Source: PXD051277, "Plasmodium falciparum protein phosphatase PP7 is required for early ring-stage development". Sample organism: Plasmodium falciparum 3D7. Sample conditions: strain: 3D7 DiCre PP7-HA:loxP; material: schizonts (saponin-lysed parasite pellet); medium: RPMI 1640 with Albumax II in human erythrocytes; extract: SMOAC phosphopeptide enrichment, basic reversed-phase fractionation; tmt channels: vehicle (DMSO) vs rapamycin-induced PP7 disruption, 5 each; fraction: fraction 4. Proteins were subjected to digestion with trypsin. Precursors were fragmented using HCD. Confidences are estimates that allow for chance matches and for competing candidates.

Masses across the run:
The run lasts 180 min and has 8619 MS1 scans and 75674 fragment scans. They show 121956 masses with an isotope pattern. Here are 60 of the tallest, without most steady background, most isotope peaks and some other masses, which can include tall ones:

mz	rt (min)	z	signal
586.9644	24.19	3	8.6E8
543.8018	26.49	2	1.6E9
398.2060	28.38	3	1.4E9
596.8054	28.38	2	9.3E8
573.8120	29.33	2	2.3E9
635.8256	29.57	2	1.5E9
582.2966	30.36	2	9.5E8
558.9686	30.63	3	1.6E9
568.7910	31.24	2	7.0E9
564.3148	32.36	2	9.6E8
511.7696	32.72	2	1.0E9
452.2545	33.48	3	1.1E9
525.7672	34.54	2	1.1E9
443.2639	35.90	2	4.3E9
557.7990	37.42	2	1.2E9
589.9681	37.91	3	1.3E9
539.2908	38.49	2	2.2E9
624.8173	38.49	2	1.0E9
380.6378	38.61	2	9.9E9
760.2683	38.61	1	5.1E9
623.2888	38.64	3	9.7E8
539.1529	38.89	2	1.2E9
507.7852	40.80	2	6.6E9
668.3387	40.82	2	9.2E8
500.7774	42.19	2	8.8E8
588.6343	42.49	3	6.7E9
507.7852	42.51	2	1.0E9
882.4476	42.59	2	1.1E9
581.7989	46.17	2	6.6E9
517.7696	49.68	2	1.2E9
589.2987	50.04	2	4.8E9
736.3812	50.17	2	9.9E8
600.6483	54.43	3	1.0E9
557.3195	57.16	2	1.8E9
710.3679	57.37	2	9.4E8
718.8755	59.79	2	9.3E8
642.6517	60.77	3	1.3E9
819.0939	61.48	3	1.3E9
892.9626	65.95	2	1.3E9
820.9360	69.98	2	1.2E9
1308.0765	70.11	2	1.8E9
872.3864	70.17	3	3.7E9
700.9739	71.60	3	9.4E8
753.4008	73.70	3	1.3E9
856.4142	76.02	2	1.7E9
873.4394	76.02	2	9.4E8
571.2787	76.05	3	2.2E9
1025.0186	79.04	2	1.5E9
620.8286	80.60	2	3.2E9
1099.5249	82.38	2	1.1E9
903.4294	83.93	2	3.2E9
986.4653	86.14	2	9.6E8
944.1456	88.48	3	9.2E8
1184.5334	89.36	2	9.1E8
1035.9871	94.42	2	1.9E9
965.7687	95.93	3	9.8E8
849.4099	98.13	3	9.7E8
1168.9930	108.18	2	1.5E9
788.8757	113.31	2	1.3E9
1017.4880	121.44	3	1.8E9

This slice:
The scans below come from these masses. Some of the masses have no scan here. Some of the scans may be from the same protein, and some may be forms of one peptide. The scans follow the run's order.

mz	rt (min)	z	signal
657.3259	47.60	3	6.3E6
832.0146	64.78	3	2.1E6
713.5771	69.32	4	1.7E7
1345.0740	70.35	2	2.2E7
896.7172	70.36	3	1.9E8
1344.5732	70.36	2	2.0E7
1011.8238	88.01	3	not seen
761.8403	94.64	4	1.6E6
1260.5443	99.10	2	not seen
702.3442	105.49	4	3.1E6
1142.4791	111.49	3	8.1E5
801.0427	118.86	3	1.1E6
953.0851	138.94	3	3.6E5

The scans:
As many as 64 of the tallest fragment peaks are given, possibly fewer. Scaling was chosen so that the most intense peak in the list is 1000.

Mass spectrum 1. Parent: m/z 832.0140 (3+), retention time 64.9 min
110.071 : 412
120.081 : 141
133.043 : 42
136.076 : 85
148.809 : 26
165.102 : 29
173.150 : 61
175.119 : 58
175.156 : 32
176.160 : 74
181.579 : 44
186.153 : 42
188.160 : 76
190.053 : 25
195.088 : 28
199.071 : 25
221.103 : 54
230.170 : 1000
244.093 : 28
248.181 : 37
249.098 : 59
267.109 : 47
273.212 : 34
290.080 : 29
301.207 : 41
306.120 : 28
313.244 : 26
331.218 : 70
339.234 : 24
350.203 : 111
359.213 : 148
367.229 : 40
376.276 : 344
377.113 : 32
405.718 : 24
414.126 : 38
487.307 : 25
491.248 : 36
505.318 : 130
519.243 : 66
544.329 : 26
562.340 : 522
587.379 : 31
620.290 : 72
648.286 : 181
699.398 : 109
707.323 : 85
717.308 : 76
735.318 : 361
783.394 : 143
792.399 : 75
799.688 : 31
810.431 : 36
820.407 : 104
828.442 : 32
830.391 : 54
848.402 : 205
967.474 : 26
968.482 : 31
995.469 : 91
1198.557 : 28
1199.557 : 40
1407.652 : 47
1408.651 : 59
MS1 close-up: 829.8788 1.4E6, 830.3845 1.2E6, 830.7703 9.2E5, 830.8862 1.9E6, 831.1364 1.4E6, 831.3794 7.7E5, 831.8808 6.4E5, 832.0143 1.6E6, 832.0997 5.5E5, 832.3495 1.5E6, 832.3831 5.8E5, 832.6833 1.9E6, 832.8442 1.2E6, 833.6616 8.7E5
Interpreted peaks: 376.28 y1 +K(+229.16); 505.32 y2 +E; 562.34 y3 +G; 699.40 y4 +H; 350.20 y4 2+; 828.44 y5 +E; 359.21 b1 +(+229.16)-E; 519.24 b2 +C(+57.02); 648.29 b3 +E; 735.32 b4 +S; 848.40 b5 +I; 995.47 b6 +F; 487.31 y2-H2O; 544.33 y3-H2O; 810.43 y5-H2O; 405.72 y5-H2O 2+; 717.31 b4-H2O; 830.39 b5-H2O; 331.22 a1; 491.25 a2; 620.29 a3; 707.32 a4; 820.41 a5; 967.47 a6; 195.09 HG internal; 249.10 EH-H2O internal; 267.11 EH internal; 290.08 C(+57.02)E internal; 377.11 C(+57.02)ES internal; 110.07 imm(H); 120.08 imm(F); 133.04 imm(C(cam)); 230.17 tag ion; 968.48 a6 isotope
Proposed peptides:
- (+229.16)-EC(+57.02)ESIFC(+57.02)DS(+79.97)NDEHGEK(+229.16)	confident
Protein: Uncharacterized protein (PF3D7_1227600, Q8I5E2)

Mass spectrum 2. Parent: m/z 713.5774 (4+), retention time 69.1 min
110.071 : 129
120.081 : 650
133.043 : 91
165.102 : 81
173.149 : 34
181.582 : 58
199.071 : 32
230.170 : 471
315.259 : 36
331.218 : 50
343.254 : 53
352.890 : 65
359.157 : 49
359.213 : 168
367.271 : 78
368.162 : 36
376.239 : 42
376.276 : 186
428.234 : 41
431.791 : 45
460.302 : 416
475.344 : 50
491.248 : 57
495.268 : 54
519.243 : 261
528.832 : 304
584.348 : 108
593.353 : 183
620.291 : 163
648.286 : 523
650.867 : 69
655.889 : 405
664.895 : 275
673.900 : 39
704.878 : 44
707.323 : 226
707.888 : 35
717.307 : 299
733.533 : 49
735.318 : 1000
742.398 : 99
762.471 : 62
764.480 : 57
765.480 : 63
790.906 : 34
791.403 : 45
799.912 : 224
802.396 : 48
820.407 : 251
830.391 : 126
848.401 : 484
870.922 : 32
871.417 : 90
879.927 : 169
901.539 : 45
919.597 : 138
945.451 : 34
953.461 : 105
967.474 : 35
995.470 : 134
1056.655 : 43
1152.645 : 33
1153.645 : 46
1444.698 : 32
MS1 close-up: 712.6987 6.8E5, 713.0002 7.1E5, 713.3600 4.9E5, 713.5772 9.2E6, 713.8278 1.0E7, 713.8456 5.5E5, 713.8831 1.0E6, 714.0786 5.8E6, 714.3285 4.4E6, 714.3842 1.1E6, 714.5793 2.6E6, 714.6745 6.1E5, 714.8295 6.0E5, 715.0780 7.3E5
Relative to scan 1, the neutral mass is about 357.26 Da heavier. Shared peaks include that scan's b1, b2, b3, b4, b5, b6 and y1. Shifted by that mass, divided by the ion's charge: scan 1's y3 to 919.60 (y4 here), y4 to 1056.66 (y5 here), y4 2+ to 528.83 (y5 2+ here).
Interpreted peaks: 376.28 y1 +K(+229.16); 733.53 y2 +K(+229.16); 367.27 y2 2+; 431.79 y3 2+ +E; 919.60 y4 +G; 460.30 y4 2+; 1056.66 y5 +H; 528.83 y5 2+; 352.89 y5 3+; 593.35 y6 2+ +E; 650.87 y7 2+ +D; 707.89 y8 2+ +N; 359.21 b1 +(+229.16)-E; 519.24 b2 +C(+57.02); 648.29 b3 +E; 735.32 b4 +S; 848.40 b5 +I; 995.47 b6 +F; 584.35 y6-H2O 2+; 742.40 y9-H3PO4 2+; 799.91 y10-H3PO4 2+; 879.93 y11-H3PO4 2+; 953.46 y12-H3PO4 2+; 717.31 b4-H2O; 830.39 b5-H2O; 331.22 a1; 491.25 a2; 620.29 a3; 707.32 a4; 820.41 a5; 967.47 a6; 110.07 imm(H); 120.08 imm(F); 133.04 imm(C(cam)); 230.17 tag ion
Proposed peptides:
- (+229.16)-EC(+57.02)ESIFC(+57.02)DS(+79.97)NDEHGEK(+229.16)K(+229.16)	confident
Protein: Uncharacterized protein (PF3D7_1227600, Q8I5E2)

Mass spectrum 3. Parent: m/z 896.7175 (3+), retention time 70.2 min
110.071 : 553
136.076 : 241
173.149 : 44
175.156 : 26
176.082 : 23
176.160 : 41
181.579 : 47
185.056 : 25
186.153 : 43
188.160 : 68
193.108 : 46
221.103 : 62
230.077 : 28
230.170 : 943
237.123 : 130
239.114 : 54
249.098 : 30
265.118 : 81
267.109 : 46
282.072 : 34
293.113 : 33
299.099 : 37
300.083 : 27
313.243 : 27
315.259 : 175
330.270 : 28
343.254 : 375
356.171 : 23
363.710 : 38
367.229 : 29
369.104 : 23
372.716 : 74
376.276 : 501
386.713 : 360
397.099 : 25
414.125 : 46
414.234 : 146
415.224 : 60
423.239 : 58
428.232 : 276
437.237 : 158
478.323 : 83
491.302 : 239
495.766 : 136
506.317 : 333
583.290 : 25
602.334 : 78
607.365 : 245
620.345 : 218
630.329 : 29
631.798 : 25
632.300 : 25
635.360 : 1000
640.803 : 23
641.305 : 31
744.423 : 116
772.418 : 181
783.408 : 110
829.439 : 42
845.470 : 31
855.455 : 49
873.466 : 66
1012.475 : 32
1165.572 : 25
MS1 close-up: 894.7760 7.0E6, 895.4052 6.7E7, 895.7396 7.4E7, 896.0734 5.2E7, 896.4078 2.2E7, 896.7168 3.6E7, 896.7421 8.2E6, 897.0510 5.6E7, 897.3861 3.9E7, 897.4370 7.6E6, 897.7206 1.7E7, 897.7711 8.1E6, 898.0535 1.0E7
Interpreted peaks: 376.28 y1 +K(+229.16); 491.30 y2 +D; 620.35 y3 +E; 783.41 y4 +Y; 1012.48 y6 +DN; 343.25 b1 +(+229.16)-L; 506.32 b2 +Y; 635.36 b3 +E; 772.42 b4 +H; 386.71 b4 2+; 873.47 b5 +T; 437.24 b5 2+; 1165.57 b7 +YE; 583.29 b7 2+; 640.80 b8 2+ +D; 602.33 y3-H2O; 855.46 b5-H2O; 428.23 b5-H2O 2+; 631.80 b8-H2O 2+; 315.26 a1; 478.32 a2; 607.37 a3; 744.42 a4; 845.47 a5; 221.10 HT-H2O internal; 230.08 DN internal; 237.12 TY-CO internal; 239.11 HT internal; 249.10 EH-H2O internal; 265.12 TY internal; 267.11 EH internal; 293.11 YE internal; 110.07 imm(H); 136.08 imm(Y); 230.17 tag ion; 632.30 b8-H2O 2+ isotope; 641.31 b8 2+ isotope
Proposed peptides:
- (+229.16)-LYEHTYEDNS(+79.97)DDNYEDK(+229.16)	confident
Protein: Splicing factor 3A subunit 1, putative (PF3D7_1474500, Q8IK93)

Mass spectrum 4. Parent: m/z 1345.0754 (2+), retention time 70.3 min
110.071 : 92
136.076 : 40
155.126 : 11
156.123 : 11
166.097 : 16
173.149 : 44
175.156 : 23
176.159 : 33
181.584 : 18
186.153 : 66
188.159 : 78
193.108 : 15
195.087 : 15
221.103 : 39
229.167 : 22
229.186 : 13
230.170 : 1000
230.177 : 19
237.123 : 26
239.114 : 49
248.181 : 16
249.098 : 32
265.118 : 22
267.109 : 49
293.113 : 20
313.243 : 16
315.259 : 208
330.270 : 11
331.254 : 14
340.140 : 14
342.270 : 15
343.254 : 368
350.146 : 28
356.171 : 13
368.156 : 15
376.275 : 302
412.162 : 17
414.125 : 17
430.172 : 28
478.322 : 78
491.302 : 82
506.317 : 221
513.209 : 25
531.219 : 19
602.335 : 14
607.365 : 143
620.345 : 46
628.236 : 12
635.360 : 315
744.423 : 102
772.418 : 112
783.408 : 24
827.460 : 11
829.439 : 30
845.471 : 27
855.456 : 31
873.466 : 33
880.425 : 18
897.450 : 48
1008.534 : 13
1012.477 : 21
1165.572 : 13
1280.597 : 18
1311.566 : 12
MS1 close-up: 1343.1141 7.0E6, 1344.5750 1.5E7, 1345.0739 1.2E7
Interpreted peaks: 376.28 y1 +K(+229.16); 491.30 y2 +D; 620.35 y3 +E; 783.41 y4 +Y; 897.45 y5 +N; 1012.48 y6 +D; 343.25 b1 +(+229.16)-L; 506.32 b2 +Y; 635.36 b3 +E; 772.42 b4 +H; 873.47 b5 +T; 1165.57 b7 +YE; 1280.60 b8 +D; 602.34 y3-H2O; 880.43 y5-NH3; 855.46 b5-H2O; 315.26 a1; 478.32 a2; 607.37 a3; 744.42 a4; 845.47 a5; 221.10 HT-H2O internal; 237.12 TY-CO internal; 239.11 HT internal; 249.10 EH-H2O internal; 265.12 TY internal; 267.11 EH internal; 293.11 YE internal; 350.15 EHT-H2O internal; 368.16 EHT internal; 412.16 YEH-H2O internal; 430.17 YEH internal; 531.22 YEHT internal; 110.07 imm(H); 136.08 imm(Y); 230.17 tag ion
Proposed peptides:
- (+229.16)-LYEHTYEDNS(+79.97)DDNYEDK(+229.16) selected as M+1	probable
Protein: Splicing factor 3A subunit 1, putative (PF3D7_1474500, Q8IK93)

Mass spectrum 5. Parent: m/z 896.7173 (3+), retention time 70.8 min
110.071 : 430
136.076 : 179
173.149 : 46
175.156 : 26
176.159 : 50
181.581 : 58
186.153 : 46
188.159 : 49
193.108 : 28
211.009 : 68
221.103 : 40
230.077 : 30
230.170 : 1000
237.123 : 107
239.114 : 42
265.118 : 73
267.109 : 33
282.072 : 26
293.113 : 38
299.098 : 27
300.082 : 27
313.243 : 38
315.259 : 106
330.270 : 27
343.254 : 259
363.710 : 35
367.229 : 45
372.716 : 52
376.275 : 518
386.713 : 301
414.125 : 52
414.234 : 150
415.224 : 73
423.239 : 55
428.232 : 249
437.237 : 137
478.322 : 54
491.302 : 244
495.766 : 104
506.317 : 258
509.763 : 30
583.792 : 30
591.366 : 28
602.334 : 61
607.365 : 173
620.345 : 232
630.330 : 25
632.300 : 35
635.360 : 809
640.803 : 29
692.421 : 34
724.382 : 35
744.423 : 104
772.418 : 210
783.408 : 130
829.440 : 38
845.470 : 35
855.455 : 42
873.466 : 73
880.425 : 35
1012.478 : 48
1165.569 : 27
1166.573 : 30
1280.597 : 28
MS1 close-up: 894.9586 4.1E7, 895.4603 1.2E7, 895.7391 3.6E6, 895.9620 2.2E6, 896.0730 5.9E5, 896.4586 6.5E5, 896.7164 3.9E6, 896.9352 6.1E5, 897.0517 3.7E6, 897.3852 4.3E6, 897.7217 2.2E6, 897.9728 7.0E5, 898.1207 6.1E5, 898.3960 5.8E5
Same precursor as scan 3. Recurring here: scan 3's b5 2+, b7, b8 2+, y1, y2, y3, y4 and y6.
Interpreted peaks: 376.28 y1 +K(+229.16); 491.30 y2 +D; 620.35 y3 +E; 783.41 y4 +Y; 1012.48 y6 +DN; 343.25 b1 +(+229.16)-L; 506.32 b2 +Y; 635.36 b3 +E; 772.42 b4 +H; 386.71 b4 2+; 873.47 b5 +T; 437.24 b5 2+; 1165.57 b7 +YE; 1280.60 b8 +D; 640.80 b8 2+; 602.33 y3-H2O; 880.43 y5-NH3; 855.46 b5-H2O; 428.23 b5-H2O 2+; 509.76 b6-H2O 2+; 315.26 a1; 478.32 a2; 607.37 a3; 744.42 a4; 845.47 a5; 221.10 HT-H2O internal; 230.08 DN internal; 237.12 TY-CO internal; 239.11 HT internal; 265.12 TY internal; 267.11 EH internal; 293.11 YE internal; 110.07 imm(H); 136.08 imm(Y); 230.17 tag ion; 1166.57 b7 isotope
Proposed peptides:
- (+229.16)-LYEHTYEDNS(+79.97)DDNYEDK(+229.16)	confident
Protein: Splicing factor 3A subunit 1, putative (PF3D7_1474500, Q8IK93)

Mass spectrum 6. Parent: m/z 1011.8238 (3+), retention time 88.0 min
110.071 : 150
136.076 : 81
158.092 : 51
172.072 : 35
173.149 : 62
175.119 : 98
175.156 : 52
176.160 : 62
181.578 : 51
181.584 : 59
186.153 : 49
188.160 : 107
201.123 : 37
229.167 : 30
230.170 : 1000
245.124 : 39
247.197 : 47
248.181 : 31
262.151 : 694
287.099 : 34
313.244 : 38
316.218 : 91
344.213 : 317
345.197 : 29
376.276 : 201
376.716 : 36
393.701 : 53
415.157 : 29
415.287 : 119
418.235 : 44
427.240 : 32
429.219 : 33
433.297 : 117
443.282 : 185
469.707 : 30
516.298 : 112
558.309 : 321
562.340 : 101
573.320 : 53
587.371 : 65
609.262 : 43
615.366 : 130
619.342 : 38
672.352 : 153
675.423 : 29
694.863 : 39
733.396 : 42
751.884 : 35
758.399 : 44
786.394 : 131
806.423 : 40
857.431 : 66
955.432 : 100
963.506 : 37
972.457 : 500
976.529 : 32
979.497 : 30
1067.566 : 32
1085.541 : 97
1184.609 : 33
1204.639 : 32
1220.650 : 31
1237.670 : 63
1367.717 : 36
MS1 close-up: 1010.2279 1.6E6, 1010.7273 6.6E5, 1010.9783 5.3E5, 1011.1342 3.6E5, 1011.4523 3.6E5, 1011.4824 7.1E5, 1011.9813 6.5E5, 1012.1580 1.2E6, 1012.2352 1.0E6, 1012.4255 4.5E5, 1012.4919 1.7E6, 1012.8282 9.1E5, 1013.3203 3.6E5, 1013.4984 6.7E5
Interpreted peaks: 175.12 y1 +R; 262.15 y2 +S; 344.21 b1 +(+229.16)-N; 443.28 b2 +V; 558.31 b3 +D; 672.35 b4 +N; 786.39 b5 +N; 857.43 b6 +A; 972.46 b7 +D; 1085.54 b8 +L; 1184.61 b9 +V; 158.09 y1-NH3; 245.12 y2-NH3; 609.26 y5-H3PO4; 1067.57 y7-H3PO4; 1237.67 y9-H3PO4; 619.34 y9-H3PO4 2+; 733.40 y11-H3PO4 2+; 955.43 b7-NH3; 316.22 a1; 415.29 a2; 758.40 a5; 172.07 NG internal; 287.10 NGD internal; 415.16 DNNA internal; 136.08 imm(Y); 230.17 tag ion
Proposed peptides:
- (+229.16)-NVDNNADLVNGDVEGLTK(+229.16)YS(+79.97)DSR	probable
- (+229.16)-NVDNNADLVNGDVEGLT(+79.97)K(+229.16)YSDSR	unlikely
Protein: Splicing factor 3A subunit 1, putative (PF3D7_1474500, Q8IK93)

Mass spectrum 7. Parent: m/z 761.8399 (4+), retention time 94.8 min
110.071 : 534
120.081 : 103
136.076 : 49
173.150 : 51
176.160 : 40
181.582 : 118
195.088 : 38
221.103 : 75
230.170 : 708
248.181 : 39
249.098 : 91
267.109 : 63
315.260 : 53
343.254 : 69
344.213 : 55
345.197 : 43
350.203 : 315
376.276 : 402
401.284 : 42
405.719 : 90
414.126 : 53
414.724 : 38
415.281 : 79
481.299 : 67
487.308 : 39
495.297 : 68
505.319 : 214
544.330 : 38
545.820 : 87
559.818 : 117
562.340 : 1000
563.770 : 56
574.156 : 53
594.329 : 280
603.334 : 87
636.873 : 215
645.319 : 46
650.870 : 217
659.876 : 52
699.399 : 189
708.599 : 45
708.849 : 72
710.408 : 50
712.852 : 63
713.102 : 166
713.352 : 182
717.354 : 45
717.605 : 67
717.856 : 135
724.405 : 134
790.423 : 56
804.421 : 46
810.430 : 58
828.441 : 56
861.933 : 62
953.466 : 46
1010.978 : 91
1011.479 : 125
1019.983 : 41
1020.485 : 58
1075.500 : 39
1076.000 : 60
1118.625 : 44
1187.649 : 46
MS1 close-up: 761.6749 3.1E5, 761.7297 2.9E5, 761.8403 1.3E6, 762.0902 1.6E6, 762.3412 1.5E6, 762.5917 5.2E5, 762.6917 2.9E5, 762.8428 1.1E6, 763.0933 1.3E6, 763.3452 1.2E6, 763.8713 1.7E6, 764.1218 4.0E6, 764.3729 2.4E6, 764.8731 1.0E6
Compared with scan 1, the neutral mass is about 550.31 Da heavier. Shared peaks include scan 1's y1, y2, y3, y4, y4 2+ and y5.
Interpreted peaks: 376.28 y1 +K(+229.16); 505.32 y2 +E; 562.34 y3 +G; 699.40 y4 +H; 350.20 y4 2+; 828.44 y5 +E; 414.72 y5 2+; 343.25 b1 +(+229.16)-L; 415.28 b3 2+ +K(+229.16)E; 495.30 b4 2+ +C(+57.02); 1118.63 b5 +E; 559.82 b5 2+; 487.31 y2-H2O; 544.33 y3-H2O; 810.43 y5-H2O; 405.72 y5-H2O 2+; 563.77 y8-H3PO4 2+; 1187.65 b6-H3PO4; 594.33 b6-H3PO4 2+; 650.87 b7-H3PO4 2+; 724.41 b8-H3PO4 2+; 804.42 b9-H3PO4 2+; 861.93 b10-H3PO4 2+; 315.26 a1; 195.09 HG internal; 249.10 EH-H2O internal; 267.11 EH internal; 110.07 imm(H); 120.08 imm(F); 230.17 tag ion
Proposed peptides:
- (+229.16)-LK(+229.16)EC(+57.02)ES(+79.97)IFC(+57.02)DS(+79.97)NDEHGEK(+229.16)	confident
Protein: Uncharacterized protein (PF3D7_1227600, Q8I5E2)

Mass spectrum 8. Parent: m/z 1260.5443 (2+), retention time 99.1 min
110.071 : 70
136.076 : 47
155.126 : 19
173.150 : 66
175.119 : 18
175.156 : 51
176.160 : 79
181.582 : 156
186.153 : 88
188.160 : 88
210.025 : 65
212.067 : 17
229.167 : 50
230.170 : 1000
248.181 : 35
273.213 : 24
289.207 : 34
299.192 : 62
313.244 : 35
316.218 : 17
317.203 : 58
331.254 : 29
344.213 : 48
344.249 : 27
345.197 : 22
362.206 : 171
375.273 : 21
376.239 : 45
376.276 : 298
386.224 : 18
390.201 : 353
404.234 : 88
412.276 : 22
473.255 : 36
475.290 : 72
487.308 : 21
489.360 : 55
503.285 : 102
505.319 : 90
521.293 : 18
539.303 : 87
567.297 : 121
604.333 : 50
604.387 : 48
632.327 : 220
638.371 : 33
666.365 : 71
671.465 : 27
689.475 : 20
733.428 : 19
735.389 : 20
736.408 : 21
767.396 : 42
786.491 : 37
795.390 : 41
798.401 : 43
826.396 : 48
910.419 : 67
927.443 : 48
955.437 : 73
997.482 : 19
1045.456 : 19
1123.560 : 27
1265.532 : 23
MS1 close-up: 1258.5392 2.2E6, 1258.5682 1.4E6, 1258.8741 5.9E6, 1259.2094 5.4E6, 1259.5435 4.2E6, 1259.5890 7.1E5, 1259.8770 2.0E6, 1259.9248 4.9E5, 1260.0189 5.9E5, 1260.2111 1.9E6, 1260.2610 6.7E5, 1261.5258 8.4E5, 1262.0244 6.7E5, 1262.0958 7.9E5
Interpreted peaks: none made
Proposed peptides: no confident match

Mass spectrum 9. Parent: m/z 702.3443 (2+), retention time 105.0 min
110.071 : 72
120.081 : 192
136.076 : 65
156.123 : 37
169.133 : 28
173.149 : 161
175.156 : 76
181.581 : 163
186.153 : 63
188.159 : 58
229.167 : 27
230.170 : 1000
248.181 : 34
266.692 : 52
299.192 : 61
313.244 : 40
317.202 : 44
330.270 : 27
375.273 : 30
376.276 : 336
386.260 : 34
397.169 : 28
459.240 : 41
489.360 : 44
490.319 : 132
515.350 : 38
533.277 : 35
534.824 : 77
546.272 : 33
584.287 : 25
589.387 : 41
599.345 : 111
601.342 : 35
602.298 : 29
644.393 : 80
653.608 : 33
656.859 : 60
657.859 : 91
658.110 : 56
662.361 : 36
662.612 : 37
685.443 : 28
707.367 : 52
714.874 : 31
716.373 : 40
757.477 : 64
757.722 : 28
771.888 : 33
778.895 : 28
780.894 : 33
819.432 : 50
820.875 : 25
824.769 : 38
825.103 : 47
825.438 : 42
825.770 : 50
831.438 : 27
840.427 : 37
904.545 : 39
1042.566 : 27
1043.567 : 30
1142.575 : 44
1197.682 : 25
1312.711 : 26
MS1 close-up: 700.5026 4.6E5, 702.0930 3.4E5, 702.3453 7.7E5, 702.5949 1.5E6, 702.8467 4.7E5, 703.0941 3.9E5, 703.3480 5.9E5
Interpreted peaks: none made
Proposed peptides: not identified

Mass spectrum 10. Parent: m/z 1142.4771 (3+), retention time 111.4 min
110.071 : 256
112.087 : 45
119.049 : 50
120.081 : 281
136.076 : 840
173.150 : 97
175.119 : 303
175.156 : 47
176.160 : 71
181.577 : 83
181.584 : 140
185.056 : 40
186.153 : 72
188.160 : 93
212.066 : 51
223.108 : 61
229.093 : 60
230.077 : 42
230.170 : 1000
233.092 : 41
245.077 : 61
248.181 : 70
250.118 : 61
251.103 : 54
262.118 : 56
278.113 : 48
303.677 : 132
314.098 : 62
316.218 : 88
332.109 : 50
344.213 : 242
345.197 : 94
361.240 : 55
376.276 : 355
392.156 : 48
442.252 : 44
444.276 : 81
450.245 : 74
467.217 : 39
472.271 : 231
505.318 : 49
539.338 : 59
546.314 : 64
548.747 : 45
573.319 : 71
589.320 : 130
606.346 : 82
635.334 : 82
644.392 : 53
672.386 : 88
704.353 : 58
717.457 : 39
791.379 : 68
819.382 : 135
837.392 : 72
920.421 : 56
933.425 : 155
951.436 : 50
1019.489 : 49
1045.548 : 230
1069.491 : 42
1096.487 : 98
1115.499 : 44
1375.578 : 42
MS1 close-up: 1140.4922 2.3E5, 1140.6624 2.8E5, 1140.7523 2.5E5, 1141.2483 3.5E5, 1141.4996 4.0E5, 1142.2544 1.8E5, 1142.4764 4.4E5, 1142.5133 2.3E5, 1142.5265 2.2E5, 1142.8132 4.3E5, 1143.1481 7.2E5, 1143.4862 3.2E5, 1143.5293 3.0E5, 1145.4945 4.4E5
Interpreted peaks: 175.12 y1 +R; 606.35 y4 +FQR; 303.68 y4 2+; 344.21 b1 +(+229.16)-N; 472.27 b2 +Q; 635.33 b3 +Y; 442.25 y3-NH3; 589.32 y4-NH3; 791.38 y6-NH3; 920.42 y7-NH3; 1019.49 y8-NH3; 704.35 b4-H3PO4; 819.38 b5-H3PO4; 933.43 b6-H3PO4; 1096.49 b7-H3PO4; 316.22 a1; 444.28 a2; 223.11 SY-CO internal; 229.09 NN internal; 230.08 DN internal; 233.09 SY-H2O internal; 245.08 DE internal; 250.12 NY-CO internal; 251.10 SY internal; 262.12 FN internal; 278.11 NY internal; 314.10 DES-H2O internal; 332.11 DES internal; 392.16 NNY internal; 112.09 imm(R-NH3); 120.08 imm(F); 136.08 imm(Y); 230.17 tag ion
Proposed peptides:
- (+229.16)-NQYS(+79.97)DNYYDESYFNNYVESDFQRR	possible
- (+229.16)-NQYSDNYYDES(+79.97)YFNNYVESDFQRR	unlikely
- (+229.16)-NQYSDNY(+79.97)YDESYFNNYVESDFQRR	unlikely
- (+229.16)-NQYSDNYY(+79.97)DESYFNNYVESDFQRR	unlikely
Protein: Uncharacterized protein (PF3D7_1227600, Q8I5E2), if the peptide is right

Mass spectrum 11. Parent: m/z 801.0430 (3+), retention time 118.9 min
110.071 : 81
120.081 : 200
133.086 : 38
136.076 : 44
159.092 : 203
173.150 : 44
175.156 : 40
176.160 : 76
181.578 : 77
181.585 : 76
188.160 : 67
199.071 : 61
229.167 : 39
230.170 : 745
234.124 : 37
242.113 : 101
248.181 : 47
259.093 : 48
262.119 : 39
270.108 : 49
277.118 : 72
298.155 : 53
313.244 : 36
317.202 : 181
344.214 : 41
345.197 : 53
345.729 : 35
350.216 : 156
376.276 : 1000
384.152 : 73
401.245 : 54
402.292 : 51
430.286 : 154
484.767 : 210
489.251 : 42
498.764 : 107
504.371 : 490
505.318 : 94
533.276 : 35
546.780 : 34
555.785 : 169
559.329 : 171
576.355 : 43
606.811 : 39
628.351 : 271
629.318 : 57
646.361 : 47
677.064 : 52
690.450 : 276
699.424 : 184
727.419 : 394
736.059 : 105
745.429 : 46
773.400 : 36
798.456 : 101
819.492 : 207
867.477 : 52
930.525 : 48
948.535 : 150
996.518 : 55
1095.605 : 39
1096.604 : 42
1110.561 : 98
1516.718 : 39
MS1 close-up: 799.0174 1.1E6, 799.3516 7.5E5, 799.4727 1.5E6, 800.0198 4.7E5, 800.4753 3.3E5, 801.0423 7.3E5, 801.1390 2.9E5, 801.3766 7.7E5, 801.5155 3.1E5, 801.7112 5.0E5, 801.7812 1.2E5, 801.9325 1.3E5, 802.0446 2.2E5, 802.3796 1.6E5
Interpreted peaks: none made
Proposed peptides: no confident match

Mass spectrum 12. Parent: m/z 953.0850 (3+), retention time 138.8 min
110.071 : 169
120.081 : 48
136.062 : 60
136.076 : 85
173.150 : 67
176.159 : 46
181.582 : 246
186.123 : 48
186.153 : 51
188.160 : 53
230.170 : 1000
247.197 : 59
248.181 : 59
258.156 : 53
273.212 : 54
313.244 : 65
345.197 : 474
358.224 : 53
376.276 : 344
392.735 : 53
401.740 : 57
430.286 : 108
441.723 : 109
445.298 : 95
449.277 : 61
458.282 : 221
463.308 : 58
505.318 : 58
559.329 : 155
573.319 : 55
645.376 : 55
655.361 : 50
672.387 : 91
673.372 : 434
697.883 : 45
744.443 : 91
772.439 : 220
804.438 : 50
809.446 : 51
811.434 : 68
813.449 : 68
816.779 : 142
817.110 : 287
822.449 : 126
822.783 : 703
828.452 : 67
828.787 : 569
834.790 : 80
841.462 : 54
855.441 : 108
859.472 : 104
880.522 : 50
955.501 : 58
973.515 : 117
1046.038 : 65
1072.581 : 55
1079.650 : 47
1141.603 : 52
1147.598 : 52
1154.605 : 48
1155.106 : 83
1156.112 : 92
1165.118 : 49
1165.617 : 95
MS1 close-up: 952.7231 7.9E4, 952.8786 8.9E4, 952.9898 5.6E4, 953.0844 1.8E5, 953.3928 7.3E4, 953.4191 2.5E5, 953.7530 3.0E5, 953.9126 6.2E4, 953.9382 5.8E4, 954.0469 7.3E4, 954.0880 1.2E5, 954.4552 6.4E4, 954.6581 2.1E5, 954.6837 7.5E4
Interpreted peaks: 376.28 y1 +K(+229.16); 345.20 b1 +(+229.16)-D; 458.28 b2 +I; 559.33 b3 +T; 673.37 b4 +N; 772.44 b5 +V; 859.47 b6 +S; 973.52 b7 +N; 1072.58 b8 +V; 445.30 y2-H3PO4; 358.22 y4-H3PO4 2+; 441.72 y5-H3PO4 2+; 655.36 b4-H2O; 841.46 b6-H2O; 955.50 b7-H2O; 1141.60 b9-H3PO4; 430.29 a2; 645.38 a4; 744.44 a5; 230.17 tag ion
Proposed peptides:
- (+229.16)-DITNVSNVS(+79.97)NMS(+79.97)ILS(+79.97)NRS(+79.97)K(+229.16)	probable
Protein: Uncharacterized protein (PF3D7_1227600, Q8I5E2)

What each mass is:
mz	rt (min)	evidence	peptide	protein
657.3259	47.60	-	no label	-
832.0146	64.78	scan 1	(+229.16)-EC(+57.02)ESIFC(+57.02)DS(+79.97)NDEHGEK(+229.16)	Uncharacterized protein (Q8I5E2)
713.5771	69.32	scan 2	(+229.16)-EC(+57.02)ESIFC(+57.02)DS(+79.97)NDEHGEK(+229.16)K(+229.16)	Uncharacterized protein (Q8I5E2)
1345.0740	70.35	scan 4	(+229.16)-LYEHTYEDNS(+79.97)DDNYEDK(+229.16) selected as M+1	Splicing factor 3A subunit 1, putative (Q8IK93)
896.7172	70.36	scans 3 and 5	(+229.16)-LYEHTYEDNS(+79.97)DDNYEDK(+229.16)	Splicing factor 3A subunit 1, putative (Q8IK93)
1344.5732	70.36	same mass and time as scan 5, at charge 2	(+229.16)-LYEHTYEDNS(+79.97)DDNYEDK(+229.16)	Splicing factor 3A subunit 1, putative (Q8IK93)
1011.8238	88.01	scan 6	(+229.16)-NVDNNADLVNGDVEGLTK(+229.16)YS(+79.97)DSR (site uncertain)	Splicing factor 3A subunit 1, putative (Q8IK93)
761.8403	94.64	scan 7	(+229.16)-LK(+229.16)EC(+57.02)ES(+79.97)IFC(+57.02)DS(+79.97)NDEHGEK(+229.16)	Uncharacterized protein (Q8I5E2)
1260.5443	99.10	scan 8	no label	-
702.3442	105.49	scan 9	no label	-
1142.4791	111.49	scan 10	(+229.16)-NQYS(+79.97)DNYYDESYFNNYVESDFQRR (only a guess)	Uncharacterized protein (Q8I5E2), if the peptide is right
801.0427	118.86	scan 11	no label	-
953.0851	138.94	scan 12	(+229.16)-DITNVSNVS(+79.97)NMS(+79.97)ILS(+79.97)NRS(+79.97)K(+229.16)	Uncharacterized protein (Q8I5E2)

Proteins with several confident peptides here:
- Scans 1, 2, 7 and 12: 4 peptides of Uncharacterized protein (PF3D7_1227600, Q8I5E2). These scans cover residues 657-675 and 972-990 of its 1115 residues. Scan 10 may belong here too.
- Scans 3, 4, 5 and 6: 2 peptides of Splicing factor 3A subunit 1, putative (PF3D7_1474500, Q8IK93). These scans cover residues 444-460 and 486-508 of its 701 residues.